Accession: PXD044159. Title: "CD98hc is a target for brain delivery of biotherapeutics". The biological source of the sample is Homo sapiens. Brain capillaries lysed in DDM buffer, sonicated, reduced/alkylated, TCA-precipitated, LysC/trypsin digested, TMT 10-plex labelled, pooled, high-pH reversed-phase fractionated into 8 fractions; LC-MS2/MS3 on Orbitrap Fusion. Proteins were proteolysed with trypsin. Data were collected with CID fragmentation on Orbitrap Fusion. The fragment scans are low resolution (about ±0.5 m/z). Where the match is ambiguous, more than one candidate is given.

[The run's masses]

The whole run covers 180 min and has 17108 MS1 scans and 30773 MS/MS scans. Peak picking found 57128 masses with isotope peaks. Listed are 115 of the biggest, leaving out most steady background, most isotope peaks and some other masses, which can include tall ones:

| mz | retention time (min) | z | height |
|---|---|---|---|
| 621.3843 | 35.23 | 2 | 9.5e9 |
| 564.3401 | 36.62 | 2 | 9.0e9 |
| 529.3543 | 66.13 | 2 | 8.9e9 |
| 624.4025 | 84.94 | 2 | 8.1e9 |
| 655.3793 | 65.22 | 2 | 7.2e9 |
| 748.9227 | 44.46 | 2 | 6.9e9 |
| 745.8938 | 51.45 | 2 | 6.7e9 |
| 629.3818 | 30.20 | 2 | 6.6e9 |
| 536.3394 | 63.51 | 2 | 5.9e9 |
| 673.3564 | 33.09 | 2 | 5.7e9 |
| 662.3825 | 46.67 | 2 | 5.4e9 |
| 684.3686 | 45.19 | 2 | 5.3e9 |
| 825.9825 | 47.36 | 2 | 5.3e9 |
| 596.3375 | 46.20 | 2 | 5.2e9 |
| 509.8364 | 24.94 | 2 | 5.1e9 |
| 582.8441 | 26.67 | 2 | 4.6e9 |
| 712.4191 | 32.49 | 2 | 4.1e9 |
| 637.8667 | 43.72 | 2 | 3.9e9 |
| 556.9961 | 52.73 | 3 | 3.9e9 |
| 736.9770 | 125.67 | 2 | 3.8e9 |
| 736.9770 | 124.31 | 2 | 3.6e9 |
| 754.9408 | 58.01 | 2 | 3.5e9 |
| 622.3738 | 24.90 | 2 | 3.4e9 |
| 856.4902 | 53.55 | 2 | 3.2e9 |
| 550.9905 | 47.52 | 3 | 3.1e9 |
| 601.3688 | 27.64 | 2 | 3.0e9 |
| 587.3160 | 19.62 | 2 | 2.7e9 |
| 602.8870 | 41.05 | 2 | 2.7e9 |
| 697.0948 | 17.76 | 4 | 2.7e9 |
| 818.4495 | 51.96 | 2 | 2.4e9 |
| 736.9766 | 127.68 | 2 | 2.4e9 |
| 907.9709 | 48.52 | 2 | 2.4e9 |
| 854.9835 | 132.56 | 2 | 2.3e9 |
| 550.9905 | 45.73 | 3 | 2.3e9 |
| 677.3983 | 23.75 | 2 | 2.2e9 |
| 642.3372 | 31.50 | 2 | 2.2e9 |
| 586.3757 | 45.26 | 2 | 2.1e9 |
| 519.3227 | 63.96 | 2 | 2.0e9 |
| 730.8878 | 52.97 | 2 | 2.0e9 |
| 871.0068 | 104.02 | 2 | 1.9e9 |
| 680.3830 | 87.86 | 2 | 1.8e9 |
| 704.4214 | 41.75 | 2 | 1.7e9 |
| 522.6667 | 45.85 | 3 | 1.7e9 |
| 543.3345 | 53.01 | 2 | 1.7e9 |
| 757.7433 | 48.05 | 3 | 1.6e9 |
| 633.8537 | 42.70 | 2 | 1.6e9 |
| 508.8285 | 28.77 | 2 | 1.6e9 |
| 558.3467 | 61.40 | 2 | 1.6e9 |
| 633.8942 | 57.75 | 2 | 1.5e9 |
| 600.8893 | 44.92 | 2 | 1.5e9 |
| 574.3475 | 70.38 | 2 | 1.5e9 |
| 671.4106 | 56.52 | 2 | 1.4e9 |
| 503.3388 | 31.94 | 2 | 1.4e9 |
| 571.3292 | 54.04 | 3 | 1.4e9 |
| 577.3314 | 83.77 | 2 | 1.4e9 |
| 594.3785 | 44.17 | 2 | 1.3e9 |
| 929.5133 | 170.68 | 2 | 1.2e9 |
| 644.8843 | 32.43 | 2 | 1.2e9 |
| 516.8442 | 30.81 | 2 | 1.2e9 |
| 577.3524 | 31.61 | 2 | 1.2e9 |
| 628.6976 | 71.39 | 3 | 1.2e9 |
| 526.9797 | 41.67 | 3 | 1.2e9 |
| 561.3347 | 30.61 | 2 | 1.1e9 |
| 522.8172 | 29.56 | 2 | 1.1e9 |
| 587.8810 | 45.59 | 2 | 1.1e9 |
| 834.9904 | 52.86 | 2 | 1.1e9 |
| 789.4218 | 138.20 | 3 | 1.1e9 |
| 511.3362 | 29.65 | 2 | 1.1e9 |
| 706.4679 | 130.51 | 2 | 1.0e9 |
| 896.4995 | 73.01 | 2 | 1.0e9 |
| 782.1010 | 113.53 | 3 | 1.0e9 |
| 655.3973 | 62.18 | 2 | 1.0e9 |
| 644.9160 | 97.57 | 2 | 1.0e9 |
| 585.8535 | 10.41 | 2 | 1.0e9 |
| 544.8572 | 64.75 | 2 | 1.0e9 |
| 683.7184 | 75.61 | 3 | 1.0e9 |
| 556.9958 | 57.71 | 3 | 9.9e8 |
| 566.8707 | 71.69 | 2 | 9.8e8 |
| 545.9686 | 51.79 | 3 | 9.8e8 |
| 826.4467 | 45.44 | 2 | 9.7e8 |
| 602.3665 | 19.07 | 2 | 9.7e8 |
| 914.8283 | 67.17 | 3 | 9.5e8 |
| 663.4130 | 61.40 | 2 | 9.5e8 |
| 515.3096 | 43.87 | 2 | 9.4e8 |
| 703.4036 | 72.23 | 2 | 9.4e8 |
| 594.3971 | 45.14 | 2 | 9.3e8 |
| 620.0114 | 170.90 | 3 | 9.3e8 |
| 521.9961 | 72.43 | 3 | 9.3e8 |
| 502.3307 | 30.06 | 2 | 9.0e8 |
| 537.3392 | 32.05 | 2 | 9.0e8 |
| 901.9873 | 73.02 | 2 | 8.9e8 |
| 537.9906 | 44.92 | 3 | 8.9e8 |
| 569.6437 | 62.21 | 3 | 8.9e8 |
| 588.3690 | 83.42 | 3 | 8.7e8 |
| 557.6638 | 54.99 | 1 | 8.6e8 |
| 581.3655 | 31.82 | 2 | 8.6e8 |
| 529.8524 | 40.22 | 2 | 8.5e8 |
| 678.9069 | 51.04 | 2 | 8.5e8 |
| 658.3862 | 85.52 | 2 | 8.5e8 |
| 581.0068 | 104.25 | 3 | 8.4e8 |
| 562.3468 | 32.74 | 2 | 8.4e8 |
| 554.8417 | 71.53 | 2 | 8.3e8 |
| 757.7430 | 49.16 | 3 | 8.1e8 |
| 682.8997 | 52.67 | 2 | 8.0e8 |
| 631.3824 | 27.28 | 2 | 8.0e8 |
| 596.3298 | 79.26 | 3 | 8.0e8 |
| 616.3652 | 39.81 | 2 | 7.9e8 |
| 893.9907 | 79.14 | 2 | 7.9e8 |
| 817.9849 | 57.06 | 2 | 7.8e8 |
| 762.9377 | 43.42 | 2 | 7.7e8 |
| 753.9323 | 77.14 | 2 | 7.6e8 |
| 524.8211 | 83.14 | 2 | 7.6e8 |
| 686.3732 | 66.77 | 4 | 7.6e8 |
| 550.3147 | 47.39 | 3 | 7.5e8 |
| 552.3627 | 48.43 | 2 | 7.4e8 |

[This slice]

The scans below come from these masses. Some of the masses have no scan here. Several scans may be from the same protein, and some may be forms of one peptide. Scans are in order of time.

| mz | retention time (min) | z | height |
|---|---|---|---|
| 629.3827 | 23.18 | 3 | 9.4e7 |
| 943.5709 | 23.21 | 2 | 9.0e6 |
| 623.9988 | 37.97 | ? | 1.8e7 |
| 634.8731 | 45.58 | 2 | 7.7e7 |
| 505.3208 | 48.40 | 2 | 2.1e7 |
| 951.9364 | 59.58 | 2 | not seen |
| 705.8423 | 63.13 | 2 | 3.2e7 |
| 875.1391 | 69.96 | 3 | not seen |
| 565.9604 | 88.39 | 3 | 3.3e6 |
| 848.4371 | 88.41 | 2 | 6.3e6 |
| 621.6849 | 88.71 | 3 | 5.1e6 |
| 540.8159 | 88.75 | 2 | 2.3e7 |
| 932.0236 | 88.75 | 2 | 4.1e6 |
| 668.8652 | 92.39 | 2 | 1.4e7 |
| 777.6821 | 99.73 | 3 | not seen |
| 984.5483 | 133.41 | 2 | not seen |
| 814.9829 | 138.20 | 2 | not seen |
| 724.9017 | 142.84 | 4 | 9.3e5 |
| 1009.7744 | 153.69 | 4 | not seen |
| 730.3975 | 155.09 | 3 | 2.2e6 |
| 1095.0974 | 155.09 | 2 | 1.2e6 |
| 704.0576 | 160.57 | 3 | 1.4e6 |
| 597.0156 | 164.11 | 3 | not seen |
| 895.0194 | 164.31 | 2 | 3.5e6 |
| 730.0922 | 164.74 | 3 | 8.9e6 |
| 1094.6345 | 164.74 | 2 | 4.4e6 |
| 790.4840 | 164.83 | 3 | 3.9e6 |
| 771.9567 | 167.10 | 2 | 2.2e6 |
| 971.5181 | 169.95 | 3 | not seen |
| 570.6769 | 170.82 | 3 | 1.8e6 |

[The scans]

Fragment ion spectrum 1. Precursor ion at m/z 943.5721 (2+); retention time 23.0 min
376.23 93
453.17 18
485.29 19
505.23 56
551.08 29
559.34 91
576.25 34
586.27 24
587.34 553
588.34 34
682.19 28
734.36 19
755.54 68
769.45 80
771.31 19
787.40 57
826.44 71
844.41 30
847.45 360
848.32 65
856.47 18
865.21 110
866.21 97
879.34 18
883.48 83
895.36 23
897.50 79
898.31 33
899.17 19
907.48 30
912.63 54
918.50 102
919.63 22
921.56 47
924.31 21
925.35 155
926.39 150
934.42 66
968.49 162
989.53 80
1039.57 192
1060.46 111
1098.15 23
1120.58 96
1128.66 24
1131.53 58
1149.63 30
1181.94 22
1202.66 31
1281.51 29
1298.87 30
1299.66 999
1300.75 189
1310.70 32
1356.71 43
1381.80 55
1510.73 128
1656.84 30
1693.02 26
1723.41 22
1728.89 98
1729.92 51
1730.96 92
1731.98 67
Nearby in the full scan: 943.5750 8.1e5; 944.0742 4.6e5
Annotated peaks: 376.23 y1+ +K[TMT6plex] | 505.23 y2+ +E | 576.25 y3+ +A | 734.36 y5+ +GT | 847.45 y6+ +P[Oxidation] | 918.50 y7+ +A | 989.53 y8+ +A | 1060.46 y9+ +A | 1131.53 y10+ +A | 1202.66 y11+ +A | 1299.66 y12+ +P | 587.34 b1+ +[TMT6plex]-K[TMT6plex] | 755.54 b3+ +PA | 826.44 b4+ +A | 897.50 b5+ +A | 968.49 b6+ +A | 1039.57 b7+ +A | 1310.70 b10+ +P[Oxidation]GT | 1381.80 b11+ +A | 1510.73 b12+ +E | 559.34 a1+ | 934.42 prec-H2O++ | 588.34 b1+ iso1 | 848.32 y6+ iso1 | 898.31 b5+ iso1 | 919.63 y7+ iso1 | 1300.75 y12+ iso1
Best match: [TMT6plex]-K[TMT6plex]PAAAAAP[Oxidation]GTAEK[TMT6plex], strong
Source protein: Serpin H1 (SERPINH1, P50454)

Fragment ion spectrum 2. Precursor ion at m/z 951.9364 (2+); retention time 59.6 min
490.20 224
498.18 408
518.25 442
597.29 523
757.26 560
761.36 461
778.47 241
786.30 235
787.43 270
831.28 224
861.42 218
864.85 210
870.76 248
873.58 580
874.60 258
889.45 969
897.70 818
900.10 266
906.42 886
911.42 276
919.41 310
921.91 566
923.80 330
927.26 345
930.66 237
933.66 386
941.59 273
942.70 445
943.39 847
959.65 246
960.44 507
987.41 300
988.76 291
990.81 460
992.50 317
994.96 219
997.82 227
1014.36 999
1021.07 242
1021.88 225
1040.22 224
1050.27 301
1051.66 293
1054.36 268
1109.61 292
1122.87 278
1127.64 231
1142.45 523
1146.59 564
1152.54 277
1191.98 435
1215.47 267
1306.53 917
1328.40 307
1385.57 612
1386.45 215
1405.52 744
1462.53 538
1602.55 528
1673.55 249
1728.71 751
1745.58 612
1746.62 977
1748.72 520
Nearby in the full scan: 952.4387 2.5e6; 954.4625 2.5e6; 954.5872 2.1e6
Annotated peaks: 498.18 y4+ | 597.29 y5+ +V | 757.26 y6+ +C[Carbamidomethyl] | 943.39 y7+ +W | 1014.36 y8+ +A | 1142.45 y9+ +Q | 1328.40 y10+ +W | 1385.57 y11+ +G | 1602.55 y13+ +GC[Carbamidomethyl] | 518.25 b3+ +[TMT6plex]-AGC[Carbamidomethyl] | 761.36 b5+ +GW | 889.45 b6+ +Q | 960.44 b7+ +A | 1146.59 b8+ +W | 1306.53 b9+ +C[Carbamidomethyl] | 1405.52 b10+ +V | 1462.53 b11+ +G | 1728.71 b13+ +HE | 864.85 b13++ | 490.20 a3+ | 861.42 a6+ | 942.70 prec-H2O++ | 1386.45 y11+ iso1
Best match: [TMT6plex]-AGC[Carbamidomethyl]GWQAWC[Carbamidomethyl]VGHER, very strong
Source protein: Multiple epidermal growth factor-like domains protein 6 (MEGF6, O75095)

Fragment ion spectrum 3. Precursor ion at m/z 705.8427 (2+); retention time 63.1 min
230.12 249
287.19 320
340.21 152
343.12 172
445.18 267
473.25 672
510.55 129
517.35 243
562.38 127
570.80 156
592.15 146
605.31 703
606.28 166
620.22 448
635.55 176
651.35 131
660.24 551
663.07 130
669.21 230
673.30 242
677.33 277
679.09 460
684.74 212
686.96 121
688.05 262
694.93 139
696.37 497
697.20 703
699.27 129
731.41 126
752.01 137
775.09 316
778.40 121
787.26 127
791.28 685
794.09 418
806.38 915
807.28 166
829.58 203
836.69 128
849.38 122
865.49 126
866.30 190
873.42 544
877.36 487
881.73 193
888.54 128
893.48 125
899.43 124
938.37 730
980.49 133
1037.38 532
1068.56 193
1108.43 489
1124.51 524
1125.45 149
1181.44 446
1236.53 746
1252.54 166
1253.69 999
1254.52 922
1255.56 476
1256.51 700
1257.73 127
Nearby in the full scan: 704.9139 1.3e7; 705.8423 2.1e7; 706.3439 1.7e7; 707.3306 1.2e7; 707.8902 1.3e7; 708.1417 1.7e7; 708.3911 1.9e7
Annotated peaks: 605.31 y5+ | 791.28 y7+ +GE | 938.37 y8+ +F | 1124.51 y9+ +W | 287.19 b1+ +[TMT6plex]-G | 473.25 b2+ +W | 620.22 b3+ +F | 677.33 b4+ +G | 806.38 b5+ +E | 877.36 b6+ +A | 1037.38 b7+ +C[Carbamidomethyl] | 1108.43 b8+ +A | 1236.53 b9+ +Q | 445.18 a2+ | 778.40 a5+ | 849.38 a6+ | 606.28 y5+ iso1 | 807.28 b5+ iso1 | 1125.45 y9+ iso1
Best match: [TMT6plex]-GWFGEAC[Carbamidomethyl]AQR, very strong
Source protein: Multiple epidermal growth factor-like domains protein 6 (MEGF6, O75095)

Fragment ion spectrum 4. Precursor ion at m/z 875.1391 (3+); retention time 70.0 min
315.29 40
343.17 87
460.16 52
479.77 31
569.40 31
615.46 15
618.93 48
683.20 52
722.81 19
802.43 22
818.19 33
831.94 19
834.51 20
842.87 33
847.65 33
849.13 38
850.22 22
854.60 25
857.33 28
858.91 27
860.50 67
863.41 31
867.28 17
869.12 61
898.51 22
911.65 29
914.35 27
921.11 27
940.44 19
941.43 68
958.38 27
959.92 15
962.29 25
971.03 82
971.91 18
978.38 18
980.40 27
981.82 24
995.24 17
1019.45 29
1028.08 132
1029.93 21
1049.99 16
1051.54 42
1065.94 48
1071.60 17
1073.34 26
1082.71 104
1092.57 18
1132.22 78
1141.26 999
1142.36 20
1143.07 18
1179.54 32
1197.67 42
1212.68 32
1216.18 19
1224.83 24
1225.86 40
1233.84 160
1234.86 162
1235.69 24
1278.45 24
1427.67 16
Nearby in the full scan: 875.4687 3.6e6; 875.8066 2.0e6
Annotated peaks: 460.16 y4+ | 958.38 y9+ | 479.77 y9++ | 971.03 y20++ | 1028.08 y21++ +N | 1141.26 y23++ +PE | 343.17 b1+ +[TMT6plex]-L | 569.40 b3+ +PE | 683.20 b4+ +N | 980.40 b7+ +PSL | 1051.54 b8+ +A | 1179.54 b9+ +Q | 1082.71 b20++ | 941.43 y9-NH3+
Best match: [TMT6plex]-LPENPSLAQGSAGTLPASSRPTSR, very strong
Source protein: Multiple epidermal growth factor-like domains protein 6 (MEGF6, O75095)

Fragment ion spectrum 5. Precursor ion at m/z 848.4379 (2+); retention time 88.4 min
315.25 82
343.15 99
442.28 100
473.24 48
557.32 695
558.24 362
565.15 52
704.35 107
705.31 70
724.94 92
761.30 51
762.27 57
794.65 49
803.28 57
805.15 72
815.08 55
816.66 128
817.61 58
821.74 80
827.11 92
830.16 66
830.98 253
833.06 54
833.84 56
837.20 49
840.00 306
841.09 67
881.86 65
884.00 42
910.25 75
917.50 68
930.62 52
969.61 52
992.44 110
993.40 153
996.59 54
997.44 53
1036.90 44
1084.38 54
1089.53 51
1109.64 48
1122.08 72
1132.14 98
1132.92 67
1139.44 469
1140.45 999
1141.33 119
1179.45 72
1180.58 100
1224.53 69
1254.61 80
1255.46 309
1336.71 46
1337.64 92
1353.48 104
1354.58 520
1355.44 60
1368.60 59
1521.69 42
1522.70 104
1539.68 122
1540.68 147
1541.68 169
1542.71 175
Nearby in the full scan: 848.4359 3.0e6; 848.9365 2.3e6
Annotated peaks: 473.24 y4+ | 992.44 y9+ | 1139.44 y10+ +F | 1254.61 y11+ +D | 1353.48 y12+ +V | 343.15 b1+ +[TMT6plex]-I | 442.28 b2+ +V | 557.32 b3+ +D | 704.35 b4+ +F | 1336.71 b10+ | 1521.69 b12+ +GQ | 315.25 a1+
Best match: [TMT6plex]-IVDFGSSC[Carbamidomethyl]QLGQR, very strong
Source protein: Dual specificity tyrosine-phosphorylation-regulated kinase 1A (DYRK1A, Q13627) (or a close relative)

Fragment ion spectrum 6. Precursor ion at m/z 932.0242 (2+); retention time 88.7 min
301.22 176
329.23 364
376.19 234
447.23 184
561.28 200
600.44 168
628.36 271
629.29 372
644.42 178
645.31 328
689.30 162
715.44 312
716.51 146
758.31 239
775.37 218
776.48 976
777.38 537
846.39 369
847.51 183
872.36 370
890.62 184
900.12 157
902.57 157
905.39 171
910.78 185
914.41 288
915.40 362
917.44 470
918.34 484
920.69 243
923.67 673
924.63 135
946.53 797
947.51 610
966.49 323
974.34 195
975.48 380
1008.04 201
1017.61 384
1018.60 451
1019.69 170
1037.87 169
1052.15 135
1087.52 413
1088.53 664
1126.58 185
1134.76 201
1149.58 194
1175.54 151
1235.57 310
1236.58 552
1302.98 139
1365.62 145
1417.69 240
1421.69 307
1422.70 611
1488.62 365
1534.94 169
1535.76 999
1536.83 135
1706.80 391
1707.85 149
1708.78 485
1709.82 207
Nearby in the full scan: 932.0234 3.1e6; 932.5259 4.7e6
Annotated peaks: 376.19 y1+ +K[TMT6plex] | 447.23 y2+ +A | 561.28 y3+ +N | 689.30 y4+ +Q | 776.48 y5+ +S | 946.53 y7+ +GI | 1017.61 y8+ +A | 1235.57 y10+ +SM | 1421.69 y12+ +GE | 1534.94 y13+ +L | 329.23 b1+ +[TMT6plex]-V | 628.36 b4+ +LGE | 715.44 b5+ +S | 846.39 b6+ +M | 917.44 b7+ +A | 1087.52 b9+ +GI | 301.22 a1+ | 600.44 a4+ | 716.51 b5+ iso1 | 777.38 y5+ iso1 | 847.51 b6+ iso1 | 947.51 y7+ iso1
Best match: [TMT6plex]-VLGESMAGISQNAK[TMT6plex], very strong
Source protein: Talin-2 (TLN2, Q9Y4G6)

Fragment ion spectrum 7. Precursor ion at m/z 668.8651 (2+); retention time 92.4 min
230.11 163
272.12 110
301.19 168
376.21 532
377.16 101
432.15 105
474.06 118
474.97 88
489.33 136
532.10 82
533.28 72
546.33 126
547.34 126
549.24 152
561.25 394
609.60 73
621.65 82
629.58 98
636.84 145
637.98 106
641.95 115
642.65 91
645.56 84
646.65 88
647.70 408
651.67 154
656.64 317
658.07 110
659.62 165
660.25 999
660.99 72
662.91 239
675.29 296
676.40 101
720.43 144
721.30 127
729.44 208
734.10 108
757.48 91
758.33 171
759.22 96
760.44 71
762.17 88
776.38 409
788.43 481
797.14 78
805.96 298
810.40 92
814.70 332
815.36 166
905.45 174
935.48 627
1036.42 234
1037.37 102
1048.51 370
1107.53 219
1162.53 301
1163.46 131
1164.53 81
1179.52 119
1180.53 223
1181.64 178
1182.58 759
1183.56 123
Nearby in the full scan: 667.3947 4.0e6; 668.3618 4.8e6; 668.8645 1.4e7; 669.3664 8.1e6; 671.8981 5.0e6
Annotated peaks: 549.24 y4+ | 776.38 y6+ +NL | 905.45 y7+ +E | 1036.42 y8+ +M | 301.19 b1+ +[TMT6plex]-A | 432.15 b2+ +M | 561.25 b3+ +E | 675.29 b4+ +N | 788.43 b5+ +L | 935.48 b6+ +F | 1048.51 b7+ +I | 1162.53 b8+ +N | 272.12 y2-NH3+ | 660.25 prec-H2O++ | 676.40 b4+ iso1 | 1037.37 y8+ iso1 | 1163.46 b8+ iso1
Best match: [TMT6plex]-AMENLFINR, very strong
Source protein: Polyunsaturated fatty acid 5-lipoxygenase (ALOX5, P09917)

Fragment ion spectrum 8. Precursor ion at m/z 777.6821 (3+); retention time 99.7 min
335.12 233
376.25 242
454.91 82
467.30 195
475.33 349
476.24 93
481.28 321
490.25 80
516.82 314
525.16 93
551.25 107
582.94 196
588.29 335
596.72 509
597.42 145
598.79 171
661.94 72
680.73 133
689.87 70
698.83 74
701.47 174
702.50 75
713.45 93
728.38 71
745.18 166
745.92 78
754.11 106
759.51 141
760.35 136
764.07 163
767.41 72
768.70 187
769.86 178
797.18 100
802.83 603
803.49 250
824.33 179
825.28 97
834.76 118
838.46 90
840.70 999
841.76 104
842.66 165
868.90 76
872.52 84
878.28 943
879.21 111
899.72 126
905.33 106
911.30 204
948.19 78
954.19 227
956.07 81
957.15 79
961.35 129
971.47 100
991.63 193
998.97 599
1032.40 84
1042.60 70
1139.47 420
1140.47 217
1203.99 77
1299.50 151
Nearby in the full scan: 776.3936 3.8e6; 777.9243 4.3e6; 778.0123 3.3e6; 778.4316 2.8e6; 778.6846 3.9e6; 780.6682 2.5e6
Annotated peaks: 335.12 y2+ +C[Carbamidomethyl]R | 767.41 y6+ | 971.47 y8+ +GF | 1042.60 y9+ +A | 1139.47 y10+ +P | 1299.50 y11+ +C[Carbamidomethyl] | 824.33 b5+ | 961.35 b6+ +H | 481.28 b6++ | 1032.40 b7+ +A | 516.82 b7++ | 596.72 b8++ +C[Carbamidomethyl] | 680.73 b10++ +PA | 998.97 b16++ | 825.28 b5+ iso1 | 1140.47 y10+ iso1
Best match: [TMT6plex]-GTFC[Carbamidomethyl]EHAC[Carbamidomethyl]PAGFFGLDC[Carbamidomethyl]R, strong
Source protein: Multiple epidermal growth factor-like domains protein 6 (MEGF6, O75095)

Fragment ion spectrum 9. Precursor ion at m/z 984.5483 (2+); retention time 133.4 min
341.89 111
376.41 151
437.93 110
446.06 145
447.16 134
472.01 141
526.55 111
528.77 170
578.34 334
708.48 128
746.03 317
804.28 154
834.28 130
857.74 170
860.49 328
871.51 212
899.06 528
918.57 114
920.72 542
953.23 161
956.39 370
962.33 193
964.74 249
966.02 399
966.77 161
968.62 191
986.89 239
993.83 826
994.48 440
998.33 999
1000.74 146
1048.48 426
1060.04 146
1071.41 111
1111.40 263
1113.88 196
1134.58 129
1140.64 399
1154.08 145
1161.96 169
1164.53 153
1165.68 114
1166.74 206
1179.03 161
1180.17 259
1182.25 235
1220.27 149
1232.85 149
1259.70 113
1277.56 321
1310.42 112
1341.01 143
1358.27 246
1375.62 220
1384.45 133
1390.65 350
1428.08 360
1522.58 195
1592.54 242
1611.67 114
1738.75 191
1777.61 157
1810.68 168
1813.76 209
Annotated peaks: 376.41 y1+ +K[TMT6plex] | 578.34 y3+ +MA | 804.28 y5+ +LI | 918.57 y6+ +N | 1134.58 y8+ +ES | 1375.62 y10+ +LQ | 1522.58 y11+ +F | 446.06 b2+ +[TMT6plex]-SE | 834.28 b5+ +FLQ | 1164.53 b8+ +ESN | 1277.56 b9+ +L | 1390.65 b10+ +I | 1259.70 b9-H2O+ | 1165.68 b8+ iso1
Best match: [TMT6plex]-SEFLQESNLIMAK[TMT6plex], very strong
Source protein: Tetratricopeptide repeat protein 7B (TTC7B, Q86TV6)

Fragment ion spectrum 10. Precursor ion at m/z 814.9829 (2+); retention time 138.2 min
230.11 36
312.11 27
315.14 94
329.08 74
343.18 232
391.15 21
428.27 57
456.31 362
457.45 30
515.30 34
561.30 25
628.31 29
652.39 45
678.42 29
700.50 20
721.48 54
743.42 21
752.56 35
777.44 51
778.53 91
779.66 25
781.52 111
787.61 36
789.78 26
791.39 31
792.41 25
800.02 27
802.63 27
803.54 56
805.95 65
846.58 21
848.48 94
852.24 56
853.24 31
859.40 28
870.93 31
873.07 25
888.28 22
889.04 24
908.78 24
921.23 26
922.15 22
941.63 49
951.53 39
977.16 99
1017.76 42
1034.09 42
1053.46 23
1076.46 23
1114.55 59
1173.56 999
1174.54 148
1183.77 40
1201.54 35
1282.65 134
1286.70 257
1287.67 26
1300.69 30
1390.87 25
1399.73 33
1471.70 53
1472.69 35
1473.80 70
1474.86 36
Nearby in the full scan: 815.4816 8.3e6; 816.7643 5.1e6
Annotated peaks: none made
Best match: no confident match

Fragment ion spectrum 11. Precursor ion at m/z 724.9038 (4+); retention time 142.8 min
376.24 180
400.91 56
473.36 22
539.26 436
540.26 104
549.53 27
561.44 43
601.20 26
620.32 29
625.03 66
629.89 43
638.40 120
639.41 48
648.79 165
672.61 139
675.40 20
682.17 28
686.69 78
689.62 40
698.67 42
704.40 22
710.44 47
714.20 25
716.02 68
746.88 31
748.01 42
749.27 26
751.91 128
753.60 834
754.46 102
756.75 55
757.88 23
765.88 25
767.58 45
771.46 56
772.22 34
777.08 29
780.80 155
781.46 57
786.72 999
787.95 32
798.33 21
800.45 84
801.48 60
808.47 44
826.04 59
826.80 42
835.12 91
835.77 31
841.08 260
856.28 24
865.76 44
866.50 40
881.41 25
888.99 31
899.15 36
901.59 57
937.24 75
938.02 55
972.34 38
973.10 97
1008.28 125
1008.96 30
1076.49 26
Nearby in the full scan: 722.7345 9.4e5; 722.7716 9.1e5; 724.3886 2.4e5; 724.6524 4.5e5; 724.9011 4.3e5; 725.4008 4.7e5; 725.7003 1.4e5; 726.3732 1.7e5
Annotated peaks: 376.24 y1+ +K[TMT6plex] | 539.26 y2+ +Y | 638.40 y3+ +V | 881.41 y5+ +NE | 648.79 y10++ | 748.01 y12++ +TP | 751.91 b13++ | 800.45 b14++ +P | 1008.28 b19++ | 540.26 y2+ iso1 | 639.41 y3+ iso1
Best match: [TMT6plex]-LAIALGDAVNHPTPMAAAANEVYK[TMT6plex] isolated at M+1, very strong
Source protein: Cytokine-like nuclear factor N-PAC (GLYR1, Q49A26)

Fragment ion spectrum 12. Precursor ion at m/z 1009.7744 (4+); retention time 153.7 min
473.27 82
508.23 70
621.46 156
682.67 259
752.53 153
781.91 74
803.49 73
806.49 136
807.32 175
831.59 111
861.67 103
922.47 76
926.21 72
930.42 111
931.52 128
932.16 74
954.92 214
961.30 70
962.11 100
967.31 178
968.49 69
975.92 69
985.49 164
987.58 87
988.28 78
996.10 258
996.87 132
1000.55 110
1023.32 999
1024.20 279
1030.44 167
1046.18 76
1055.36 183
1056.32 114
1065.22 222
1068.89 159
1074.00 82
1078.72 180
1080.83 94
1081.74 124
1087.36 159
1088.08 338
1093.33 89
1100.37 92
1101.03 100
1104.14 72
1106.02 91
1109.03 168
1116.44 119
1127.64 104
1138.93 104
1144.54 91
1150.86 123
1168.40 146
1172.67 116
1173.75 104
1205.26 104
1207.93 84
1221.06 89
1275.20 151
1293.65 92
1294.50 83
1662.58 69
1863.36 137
Annotated peaks: 831.59 y6+ | 987.58 y7+ +R | 1023.32 y16++ | 682.67 y16+++ | 1172.67 y19++ +GLE | 806.49 b5+ | 1293.65 b9+ | 996.10 b16++ | 1127.64 b19-H2O++ | 1294.50 b9+ iso1
Best match: [TMT6plex]-NYVTVMQNNPLTSGLEPSPPQC[Carbamidomethyl]DYIRPSLTGK[TMT6plex] isolated at M+1, strong
Source protein: SH2/SH3 adapter protein NCK1 (NCK1, P16333)

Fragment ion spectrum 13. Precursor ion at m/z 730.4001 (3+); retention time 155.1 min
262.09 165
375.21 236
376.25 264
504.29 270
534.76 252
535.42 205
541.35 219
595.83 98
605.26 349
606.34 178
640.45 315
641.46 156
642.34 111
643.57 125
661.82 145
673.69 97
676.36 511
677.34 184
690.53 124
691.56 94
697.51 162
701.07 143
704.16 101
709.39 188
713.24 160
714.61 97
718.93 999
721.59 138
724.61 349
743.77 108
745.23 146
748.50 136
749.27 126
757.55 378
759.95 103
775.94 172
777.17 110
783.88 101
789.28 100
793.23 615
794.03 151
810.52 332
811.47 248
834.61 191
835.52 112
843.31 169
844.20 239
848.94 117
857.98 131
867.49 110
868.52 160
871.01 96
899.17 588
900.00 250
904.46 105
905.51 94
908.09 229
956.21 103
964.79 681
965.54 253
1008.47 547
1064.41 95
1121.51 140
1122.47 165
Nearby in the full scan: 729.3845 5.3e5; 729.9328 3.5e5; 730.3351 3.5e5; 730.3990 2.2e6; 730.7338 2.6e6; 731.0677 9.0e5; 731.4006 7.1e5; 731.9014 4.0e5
Annotated peaks: 262.09 y2+ +SR | 375.21 y3+ +L | 504.29 y4+ +E | 605.26 y5+ +T | 676.36 y6+ +A | 789.28 y7+ +I | 904.46 y8+ +D | 1064.41 y9+ +C[Carbamidomethyl] | 1121.51 y10+ +G | 661.82 y12++ +NS | 690.53 y13++ +G | 541.35 b3+ +[TMT6plex]-VLV | 640.45 b4+ +V | 697.51 b5+ +G | 810.52 b6+ +L | 867.49 b7+ +G | 534.76 b9++ +NS | 643.57 b11++ +GC[Carbamidomethyl] | 701.07 b12++ +D | 757.55 b13++ +I | 793.23 b14++ +A | 908.09 b16++ +TE | 964.79 b17++ +L | 1008.47 b18++ +S | 748.50 b13-H2O++ | 783.88 b14-H2O++ | 834.61 b15-H2O++ | 899.17 b16-H2O++ | 724.61 prec-H2O+++ | 606.34 y5+ iso1 | 641.46 b4+ iso1 | 677.34 y6+ iso1
Best match: [TMT6plex]-VLVVGLGNSGC[Carbamidomethyl]DIATELSR, very strong
Source protein: Flavin-containing monooxygenase 3 (FMO3, P31513)

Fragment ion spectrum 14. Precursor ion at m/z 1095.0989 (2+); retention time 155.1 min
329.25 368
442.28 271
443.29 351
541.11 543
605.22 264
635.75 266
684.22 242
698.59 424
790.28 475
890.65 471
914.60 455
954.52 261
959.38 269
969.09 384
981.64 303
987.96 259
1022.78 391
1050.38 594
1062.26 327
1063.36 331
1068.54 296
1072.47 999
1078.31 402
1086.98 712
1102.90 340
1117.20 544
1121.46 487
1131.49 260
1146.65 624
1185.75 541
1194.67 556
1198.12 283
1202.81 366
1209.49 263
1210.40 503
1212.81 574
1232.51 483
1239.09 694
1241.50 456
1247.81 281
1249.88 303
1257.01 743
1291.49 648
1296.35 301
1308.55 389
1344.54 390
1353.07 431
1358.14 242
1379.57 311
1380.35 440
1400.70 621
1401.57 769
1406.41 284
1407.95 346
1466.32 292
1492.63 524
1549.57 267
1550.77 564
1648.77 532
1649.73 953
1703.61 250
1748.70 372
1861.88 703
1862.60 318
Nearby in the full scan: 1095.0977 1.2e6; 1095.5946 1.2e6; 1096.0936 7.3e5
Annotated peaks: 605.22 y5+ | 1121.46 y10+ | 1379.57 y13+ +GNS | 1492.63 y14+ +L | 1549.57 y15+ +G | 1648.77 y16+ +V | 329.25 b1+ +[TMT6plex]-V | 442.28 b2+ +L | 981.64 b8+ | 1068.54 b9+ +S | 1400.70 b12+ +GC[Carbamidomethyl]D
Best match: [TMT6plex]-VLVVGLGNSGC[Carbamidomethyl]DIATELSR, very strong
Source protein: Flavin-containing monooxygenase 3 (FMO3, P31513)

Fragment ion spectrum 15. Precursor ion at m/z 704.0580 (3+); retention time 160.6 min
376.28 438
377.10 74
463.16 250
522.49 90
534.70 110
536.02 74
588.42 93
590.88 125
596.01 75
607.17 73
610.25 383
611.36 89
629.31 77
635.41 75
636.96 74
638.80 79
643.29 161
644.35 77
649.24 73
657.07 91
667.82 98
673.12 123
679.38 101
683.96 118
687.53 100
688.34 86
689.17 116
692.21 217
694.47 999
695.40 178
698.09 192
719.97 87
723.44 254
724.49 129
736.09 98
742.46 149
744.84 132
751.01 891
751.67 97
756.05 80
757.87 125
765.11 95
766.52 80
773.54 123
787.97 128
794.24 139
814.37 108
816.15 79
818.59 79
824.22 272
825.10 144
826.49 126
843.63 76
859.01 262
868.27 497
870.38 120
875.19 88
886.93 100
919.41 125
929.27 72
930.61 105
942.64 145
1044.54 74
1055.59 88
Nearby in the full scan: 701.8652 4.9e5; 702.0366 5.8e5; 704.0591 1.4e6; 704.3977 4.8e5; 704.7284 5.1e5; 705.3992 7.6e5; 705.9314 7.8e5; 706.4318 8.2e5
Annotated peaks: 376.28 y1+ +K[TMT6plex] | 463.16 y2+ +S | 610.25 y3+ +F | 723.44 y4+ +I | 794.24 y5+ +A | 814.37 b5+ | 942.64 b6+ +Q | 694.47 b10++ | 751.01 b11++ +I | 868.27 b13++ +FS | 1055.59 y7+ or b7+ | 698.09 prec-H2O+++ | 377.10 y1+ iso1 | 611.36 y3+ iso1 | 724.49 y4+ iso1
Best match: [TMT6plex]-EDQVIQLM[Oxidation]NAIFSK[TMT6plex], strong
Source protein: Dolichyl-diphosphooligosaccharide--protein glycosyltransferase subunit 2 (RPN2, P04844)

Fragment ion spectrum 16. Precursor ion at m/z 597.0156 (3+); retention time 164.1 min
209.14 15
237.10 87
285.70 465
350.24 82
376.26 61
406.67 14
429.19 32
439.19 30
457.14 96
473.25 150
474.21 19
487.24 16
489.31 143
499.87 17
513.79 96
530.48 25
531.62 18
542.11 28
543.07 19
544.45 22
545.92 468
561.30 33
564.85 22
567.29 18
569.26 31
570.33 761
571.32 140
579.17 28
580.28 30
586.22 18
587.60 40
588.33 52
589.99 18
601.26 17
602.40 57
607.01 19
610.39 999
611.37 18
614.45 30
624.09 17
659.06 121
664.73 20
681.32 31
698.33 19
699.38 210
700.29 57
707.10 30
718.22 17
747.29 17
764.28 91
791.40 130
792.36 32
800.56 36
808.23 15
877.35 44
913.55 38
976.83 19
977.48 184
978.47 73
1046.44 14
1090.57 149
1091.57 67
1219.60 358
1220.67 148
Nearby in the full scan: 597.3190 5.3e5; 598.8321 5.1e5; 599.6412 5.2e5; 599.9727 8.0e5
Annotated peaks: 376.26 y1+ +K[TMT6plex] | 473.25 y2+ +P | 237.10 y2++ | 570.33 y3+ +P | 285.70 y3++ | 699.38 y4+ +E | 350.24 y4++ | 561.30 b3+ +[TMT6plex]-IAF | 791.40 b5+ +TE | 977.48 b6+ +W | 489.31 b6++ | 1090.57 b7+ +I | 545.92 b7++ | 1219.60 b8+ +E | 610.39 b8++ | 659.06 b9++ +P | 681.32 y4-H2O+ | 474.21 y2+ iso1 | 571.32 y3+ iso1 | 700.29 y4+ iso1 | 792.36 b5+ iso1 | 978.47 b6+ iso1 | 1091.57 b7+ iso1 | 1220.67 b8+ iso1
Best match: [TMT6plex]-IAFTEWIEPPK[TMT6plex], very strong
Source protein: SWI/SNF-related matrix-associated actin-dependent regulator of chromatin subfamily A member 5 (SMARCA5, O60264)

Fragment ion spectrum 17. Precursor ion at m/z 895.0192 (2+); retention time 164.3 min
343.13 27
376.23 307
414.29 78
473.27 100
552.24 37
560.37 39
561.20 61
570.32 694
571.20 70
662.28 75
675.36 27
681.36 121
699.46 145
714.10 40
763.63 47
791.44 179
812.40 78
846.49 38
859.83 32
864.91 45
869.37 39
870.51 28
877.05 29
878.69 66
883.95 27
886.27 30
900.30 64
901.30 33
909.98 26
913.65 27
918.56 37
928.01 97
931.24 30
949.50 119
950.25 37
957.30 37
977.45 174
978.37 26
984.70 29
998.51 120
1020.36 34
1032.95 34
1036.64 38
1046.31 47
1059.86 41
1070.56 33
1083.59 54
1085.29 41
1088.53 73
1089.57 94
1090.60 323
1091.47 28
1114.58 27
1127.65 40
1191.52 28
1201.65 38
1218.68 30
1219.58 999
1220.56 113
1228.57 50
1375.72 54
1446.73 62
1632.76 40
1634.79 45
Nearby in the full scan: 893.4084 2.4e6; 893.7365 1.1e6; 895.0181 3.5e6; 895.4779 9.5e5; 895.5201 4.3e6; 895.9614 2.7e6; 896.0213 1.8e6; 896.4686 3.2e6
The same neutral mass as scan 16, in a different charge state and at about the same time. The peaks in common include scan 16's b5+, b6+, b7+, b8+, y1+, y2+, y3+ and y4+.
Annotated peaks: 376.23 y1+ +K[TMT6plex] | 473.27 y2+ +P | 570.32 y3+ +P | 699.46 y4+ +E | 812.40 y5+ +I | 998.51 y6+ +W | 1127.65 y7+ +E | 1228.57 y8+ +T | 1375.72 y9+ +F | 1446.73 y10+ +A | 343.13 b1+ +[TMT6plex]-I | 414.29 b2+ +A | 561.20 b3+ +F | 662.28 b4+ +T | 791.44 b5+ +E | 977.45 b6+ +W | 1090.60 b7+ +I | 1219.58 b8+ +E | 552.24 y3-H2O+ | 681.36 y4-H2O+ | 1201.65 b8-H2O+ | 949.50 a6+ | 571.20 y3+ iso1 | 978.37 b6+ iso1 | 1091.47 b7+ iso1 | 1220.56 b8+ iso1
Best match: [TMT6plex]-IAFTEWIEPPK[TMT6plex], very strong
Source protein: SWI/SNF-related matrix-associated actin-dependent regulator of chromatin subfamily A member 5 (SMARCA5, O60264)

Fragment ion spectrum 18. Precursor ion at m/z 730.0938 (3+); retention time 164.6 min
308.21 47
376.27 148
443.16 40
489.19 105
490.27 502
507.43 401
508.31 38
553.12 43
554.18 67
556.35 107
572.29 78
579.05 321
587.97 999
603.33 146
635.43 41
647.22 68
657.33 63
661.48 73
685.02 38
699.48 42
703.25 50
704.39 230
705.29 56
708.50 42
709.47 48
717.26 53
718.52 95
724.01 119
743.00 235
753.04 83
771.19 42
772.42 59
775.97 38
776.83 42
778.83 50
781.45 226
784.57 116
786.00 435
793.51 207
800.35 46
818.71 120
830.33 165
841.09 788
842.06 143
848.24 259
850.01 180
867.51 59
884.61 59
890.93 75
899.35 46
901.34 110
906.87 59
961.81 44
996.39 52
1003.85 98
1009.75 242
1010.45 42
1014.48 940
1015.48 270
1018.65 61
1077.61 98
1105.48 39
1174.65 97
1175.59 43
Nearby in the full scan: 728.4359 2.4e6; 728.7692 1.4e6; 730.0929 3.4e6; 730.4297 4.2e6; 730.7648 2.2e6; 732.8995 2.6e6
Annotated peaks: 376.27 y1+ +K[TMT6plex] | 490.27 y2+ +N | 603.33 y3+ +L | 704.39 y4+ +T | 867.51 y5+ +Y | 1077.61 y7+ +PL | 1174.65 y8+ +P | 587.97 y8++ | 657.33 b4+ | 901.34 b6+ +ED | 1014.48 b7+ +L | 507.43 b7++ | 556.35 b8++ +P | 661.48 b10++ +PL | 743.00 b11++ +Y | 793.51 b12++ +T | 850.01 b13++ +L | 784.57 b12-H2O++ | 841.09 b13-H2O++ | 724.01 prec-H2O+++ | 705.29 y4+ iso1 | 1015.48 b7+ iso1 | 1175.59 y8+ iso1
Best match: [TMT6plex]-ISNIEDLPPLYTLNK[TMT6plex], very strong
Source protein: Double-stranded RNA-specific editase 1 (ADARB1, P78563)

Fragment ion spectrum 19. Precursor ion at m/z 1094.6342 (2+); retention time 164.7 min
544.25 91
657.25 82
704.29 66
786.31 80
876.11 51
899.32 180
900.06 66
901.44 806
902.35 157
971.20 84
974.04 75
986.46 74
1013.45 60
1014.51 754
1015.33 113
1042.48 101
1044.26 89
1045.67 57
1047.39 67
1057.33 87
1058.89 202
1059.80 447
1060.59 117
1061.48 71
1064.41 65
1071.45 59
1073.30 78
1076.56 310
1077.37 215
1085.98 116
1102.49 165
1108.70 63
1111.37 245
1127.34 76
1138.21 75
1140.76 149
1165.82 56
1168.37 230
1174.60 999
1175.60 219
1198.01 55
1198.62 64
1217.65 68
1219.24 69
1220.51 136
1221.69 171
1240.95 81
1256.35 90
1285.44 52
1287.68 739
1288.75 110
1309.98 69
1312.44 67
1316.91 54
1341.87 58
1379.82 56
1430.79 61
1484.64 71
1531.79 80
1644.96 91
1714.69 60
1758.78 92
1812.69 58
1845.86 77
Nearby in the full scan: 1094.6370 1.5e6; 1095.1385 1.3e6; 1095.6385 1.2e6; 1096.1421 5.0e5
The same neutral mass as scan 18, at another charge and at about the same time. The peaks in common include scan 18's b4+, b6+, b7+, y4+ and y8+.
Annotated peaks: 704.29 y4+ | 1174.60 y8+ | 1287.68 y9+ +L | 1531.79 y11+ +ED | 1644.96 y12+ +I | 1758.78 y13+ +N | 1845.86 y14+ +S | 544.25 b3+ +[TMT6plex]-ISN | 657.25 b4+ +I | 786.31 b5+ +E | 901.44 b6+ +D | 1014.51 b7+ +L | 1111.37 b8+ +P | 1484.64 b11+ +PLY | 986.46 a7+ | 902.35 b6+ iso1 | 1015.33 b7+ iso1 | 1175.60 y8+ iso1 | 1288.75 y9+ iso1
Best match: [TMT6plex]-ISNIEDLPPLYTLNK[TMT6plex], very strong
Source protein: Double-stranded RNA-specific editase 1 (ADARB1, P78563)

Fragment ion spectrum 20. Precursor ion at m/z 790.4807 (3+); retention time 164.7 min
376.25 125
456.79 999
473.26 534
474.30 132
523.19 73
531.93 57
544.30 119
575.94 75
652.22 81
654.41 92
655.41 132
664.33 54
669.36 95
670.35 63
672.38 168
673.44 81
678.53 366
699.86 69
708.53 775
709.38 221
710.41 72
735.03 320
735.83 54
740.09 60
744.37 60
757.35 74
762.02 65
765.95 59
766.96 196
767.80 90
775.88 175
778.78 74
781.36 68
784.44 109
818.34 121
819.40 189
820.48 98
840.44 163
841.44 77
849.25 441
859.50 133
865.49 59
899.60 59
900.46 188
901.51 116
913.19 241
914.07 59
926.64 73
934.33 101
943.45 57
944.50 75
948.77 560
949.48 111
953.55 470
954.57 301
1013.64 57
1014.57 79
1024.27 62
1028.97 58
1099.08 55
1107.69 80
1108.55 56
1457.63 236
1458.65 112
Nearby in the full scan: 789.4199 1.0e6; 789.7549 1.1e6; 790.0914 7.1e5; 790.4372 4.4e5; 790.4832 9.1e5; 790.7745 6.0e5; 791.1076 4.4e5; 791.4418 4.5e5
Annotated peaks: 376.25 y1+ +K[TMT6plex] | 473.26 y2+ +P | 544.30 y3+ +A | 672.38 y4+ +Q | 900.46 y6+ +LD | 575.94 y8++ +HI | 708.53 y11++ +PPA | 899.60 y15++ | 840.44 b6+ | 953.55 b7+ +I | 678.53 b11++ | 735.03 b12++ +I | 849.25 b14++ +LD | 913.19 b15++ +Q | 948.77 b16++ +A | 654.41 y4-H2O+ | 655.41 y4-NH3+ | 669.36 b11-H2O++ | 474.30 y2+ iso1 | 673.44 y4+ iso1 | 841.44 b6+ iso1 | 901.51 y6+ iso1 | 954.57 b7+ iso1
Best match: [TMT6plex]-IVEVLGIPPAHILDQAPK[TMT6plex] isolated at M+1, strong
Source protein: Dual specificity tyrosine-phosphorylation-regulated kinase 1A (DYRK1A, Q13627)

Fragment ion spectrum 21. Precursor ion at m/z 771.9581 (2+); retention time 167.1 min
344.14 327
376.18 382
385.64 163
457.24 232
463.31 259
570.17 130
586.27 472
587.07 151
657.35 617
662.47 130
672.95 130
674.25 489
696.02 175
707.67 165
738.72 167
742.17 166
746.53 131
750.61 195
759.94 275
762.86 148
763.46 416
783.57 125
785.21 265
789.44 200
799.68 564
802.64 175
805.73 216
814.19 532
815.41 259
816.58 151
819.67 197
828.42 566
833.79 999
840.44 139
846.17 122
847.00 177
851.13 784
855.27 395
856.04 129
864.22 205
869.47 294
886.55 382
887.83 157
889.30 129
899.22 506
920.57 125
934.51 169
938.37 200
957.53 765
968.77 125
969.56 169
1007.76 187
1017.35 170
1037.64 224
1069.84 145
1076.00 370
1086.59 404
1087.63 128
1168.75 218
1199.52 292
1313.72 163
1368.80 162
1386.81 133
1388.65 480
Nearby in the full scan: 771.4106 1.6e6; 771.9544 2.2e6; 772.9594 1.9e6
Annotated peaks: 674.25 y6+ | 886.55 y8+ +IV | 957.53 y9+ +A | 1086.59 y10+ +E | 1199.52 y11+ +L | 344.14 b1+ +[TMT6plex]-N | 457.24 b2+ +L | 586.27 b3+ +E | 657.35 b4+ +A | 869.47 b6+ +IV | 1168.75 b9+ +SVI | 1368.80 b11+ +AE | 1037.64 b8-H2O+ | 762.86 prec-H2O++ | 1087.63 y10+ iso1
Best match: [TMT6plex]-NLEAIVSVIAER, very strong
Source protein: Polyunsaturated fatty acid 5-lipoxygenase (ALOX5, P09917)

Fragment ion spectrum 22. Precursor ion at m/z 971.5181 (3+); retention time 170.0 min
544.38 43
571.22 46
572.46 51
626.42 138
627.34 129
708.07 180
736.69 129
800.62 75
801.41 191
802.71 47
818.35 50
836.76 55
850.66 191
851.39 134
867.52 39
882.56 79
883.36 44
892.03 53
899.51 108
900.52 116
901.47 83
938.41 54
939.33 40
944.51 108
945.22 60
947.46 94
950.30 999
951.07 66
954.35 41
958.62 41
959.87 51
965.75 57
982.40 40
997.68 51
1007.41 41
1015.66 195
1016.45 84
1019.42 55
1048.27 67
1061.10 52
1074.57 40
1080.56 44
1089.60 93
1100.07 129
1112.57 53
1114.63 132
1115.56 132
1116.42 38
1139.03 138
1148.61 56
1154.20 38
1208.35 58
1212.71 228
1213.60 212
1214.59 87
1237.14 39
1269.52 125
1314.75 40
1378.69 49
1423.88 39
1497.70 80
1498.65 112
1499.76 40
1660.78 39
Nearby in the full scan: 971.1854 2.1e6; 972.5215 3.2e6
Annotated peaks: 882.56 y5+ | 1112.57 y7+ +N[Deamidated]D | 1498.65 y11+ | 544.38 b3+ +[TMT6plex]-SIN | 1015.66 b8+ | 1114.63 b9+ +V | 626.42 b10++ +H | 708.07 b11++ +Y | 736.69 b12++ +G | 801.41 b13++ +E | 850.66 b14++ +V | 958.62 b16++ +TN[Deamidated] | 1089.60 b18++ +DF | 1139.03 b19++ +V | 1212.71 b20++ +M[Oxidation] | 1269.52 b21++ +L | 851.39 b7-NH3+ | 950.30 b16-NH3++ | 1499.76 y11+ iso1
Best match: [TMT6plex]-SINPLGGFVHYGEVTN[Deamidated]DFVM[Oxidation]LK[TMT6plex], moderate; else [TMT6plex]-SIN[Deamidated]PLGGFVHYGEVTNDFVM[Oxidation]LK[TMT6plex], very weak
The doubt is over which residue is modified.
Source protein: Large ribosomal subunit protein uL3 (RPL3, P39023), if the peptide is right

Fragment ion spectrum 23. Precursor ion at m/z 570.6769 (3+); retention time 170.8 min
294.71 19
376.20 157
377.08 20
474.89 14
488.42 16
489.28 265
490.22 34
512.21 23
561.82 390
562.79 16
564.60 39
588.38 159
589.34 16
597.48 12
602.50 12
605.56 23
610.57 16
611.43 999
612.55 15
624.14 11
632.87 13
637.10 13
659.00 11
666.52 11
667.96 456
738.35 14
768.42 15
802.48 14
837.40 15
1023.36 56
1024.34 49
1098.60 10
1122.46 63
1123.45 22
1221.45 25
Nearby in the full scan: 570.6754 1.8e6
Annotated peaks: 376.20 y1+ +K[TMT6plex] | 489.28 y2+ +I | 588.38 y3+ +V | 802.48 y5+ +DV | 738.35 b6+ | 837.40 b7+ +V | 1023.36 b9+ +AD | 512.21 b9++ | 1122.46 b10+ +V | 561.82 b10++ | 1221.45 b11+ +V | 611.43 b11++ | 667.96 b12++ +I | 564.60 prec-H2O+++ | 377.08 y1+ iso1 | 490.22 y2+ iso1 | 589.34 y3+ iso1 | 1123.45 b10+ iso1
Best match: NPILWNVADVVIK[TMT6plex], very strong
Source protein: Dolichyl-diphosphooligosaccharide--protein glycosyltransferase subunit 2 (RPN2, P04844)

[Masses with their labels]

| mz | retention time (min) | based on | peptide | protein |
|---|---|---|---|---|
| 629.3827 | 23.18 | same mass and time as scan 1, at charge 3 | [TMT6plex]-K[TMT6plex]PAAAAAP[Oxidation]GTAEK[TMT6plex] | SERPINH1 |
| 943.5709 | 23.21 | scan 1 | [TMT6plex]-K[TMT6plex]PAAAAAP[Oxidation]GTAEK[TMT6plex] | SERPINH1 |
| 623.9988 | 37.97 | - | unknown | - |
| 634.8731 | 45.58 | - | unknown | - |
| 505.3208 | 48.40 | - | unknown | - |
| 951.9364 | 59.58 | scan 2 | [TMT6plex]-AGC[Carbamidomethyl]GWQAWC[Carbamidomethyl]VGHER | MEGF6 |
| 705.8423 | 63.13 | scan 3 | [TMT6plex]-GWFGEAC[Carbamidomethyl]AQR | MEGF6 |
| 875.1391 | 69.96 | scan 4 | [TMT6plex]-LPENPSLAQGSAGTLPASSRPTSR | MEGF6 |
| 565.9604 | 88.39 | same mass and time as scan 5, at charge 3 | [TMT6plex]-IVDFGSSC[Carbamidomethyl]QLGQR | DYRK1A (or a close relative) |
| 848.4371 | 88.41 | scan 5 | [TMT6plex]-IVDFGSSC[Carbamidomethyl]QLGQR | DYRK1A (or a close relative) |
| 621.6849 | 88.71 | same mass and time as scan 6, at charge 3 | [TMT6plex]-VLGESMAGISQNAK[TMT6plex] | TLN2 |
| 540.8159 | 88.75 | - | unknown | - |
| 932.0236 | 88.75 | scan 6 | [TMT6plex]-VLGESMAGISQNAK[TMT6plex] | TLN2 |
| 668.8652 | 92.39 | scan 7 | [TMT6plex]-AMENLFINR | ALOX5 |
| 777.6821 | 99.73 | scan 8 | [TMT6plex]-GTFC[Carbamidomethyl]EHAC[Carbamidomethyl]PAGFFGLDC[Carbamidomethyl]R | MEGF6 |
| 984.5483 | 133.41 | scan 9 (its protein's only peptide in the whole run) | [TMT6plex]-SEFLQESNLIMAK[TMT6plex] | TTC7B (rests on one peptide) |
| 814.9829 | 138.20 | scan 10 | unknown | - |
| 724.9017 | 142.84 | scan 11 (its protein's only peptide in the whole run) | [TMT6plex]-LAIALGDAVNHPTPMAAAANEVYK[TMT6plex] isolated at M+1 | GLYR1 (rests on one peptide) |
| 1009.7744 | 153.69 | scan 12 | [TMT6plex]-NYVTVMQNNPLTSGLEPSPPQC[Carbamidomethyl]DYIRPSLTGK[TMT6plex] isolated at M+1 | NCK1 |
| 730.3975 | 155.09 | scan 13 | [TMT6plex]-VLVVGLGNSGC[Carbamidomethyl]DIATELSR | FMO3 |
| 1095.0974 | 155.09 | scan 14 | [TMT6plex]-VLVVGLGNSGC[Carbamidomethyl]DIATELSR | FMO3 |
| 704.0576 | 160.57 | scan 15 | [TMT6plex]-EDQVIQLM[Oxidation]NAIFSK[TMT6plex] | RPN2 |
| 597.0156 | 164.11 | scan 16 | [TMT6plex]-IAFTEWIEPPK[TMT6plex] | SMARCA5 |
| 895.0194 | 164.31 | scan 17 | [TMT6plex]-IAFTEWIEPPK[TMT6plex] | SMARCA5 |
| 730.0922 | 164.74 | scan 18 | [TMT6plex]-ISNIEDLPPLYTLNK[TMT6plex] | ADARB1 |
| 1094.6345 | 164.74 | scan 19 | [TMT6plex]-ISNIEDLPPLYTLNK[TMT6plex] | ADARB1 |
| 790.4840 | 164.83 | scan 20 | [TMT6plex]-IVEVLGIPPAHILDQAPK[TMT6plex] isolated at M+1 | DYRK1A |
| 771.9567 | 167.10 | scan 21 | [TMT6plex]-NLEAIVSVIAER | ALOX5 |
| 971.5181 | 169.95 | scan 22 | [TMT6plex]-SINPLGGFVHYGEVTN[Deamidated]DFVM[Oxidation]LK[TMT6plex] (uncertain) | RPL3, if the peptide is right |
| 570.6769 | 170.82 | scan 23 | NPILWNVADVVIK[TMT6plex] | RPN2 |

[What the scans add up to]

- Scans 2, 3, 4 and 8: 4 peptides of Multiple epidermal growth factor-like domains protein 6 (MEGF6, O75095). These scans cover residues 75-88, 940-957, 1122-1131 and 1511-1534 of its 1541 residues.
- Scans 5 and 20: 2 peptides of Dual specificity tyrosine-phosphorylation-regulated kinase 1A (DYRK1A, Q13627). These scans cover residues 305-317 and 373-390 of its 763 residues. 1 of the peptides could also come from a close relative.
- Scans 7 and 21: 2 peptides of Polyunsaturated fatty acid 5-lipoxygenase (ALOX5, P09917). These scans cover residues 185-193 and 641-652 of its 674 residues.
- Scans 15 and 23: 2 peptides of Dolichyl-diphosphooligosaccharide--protein glycosyltransferase subunit 2 (RPN2, P04844). These scans cover residues 230-243 and 492-504 of its 631 residues.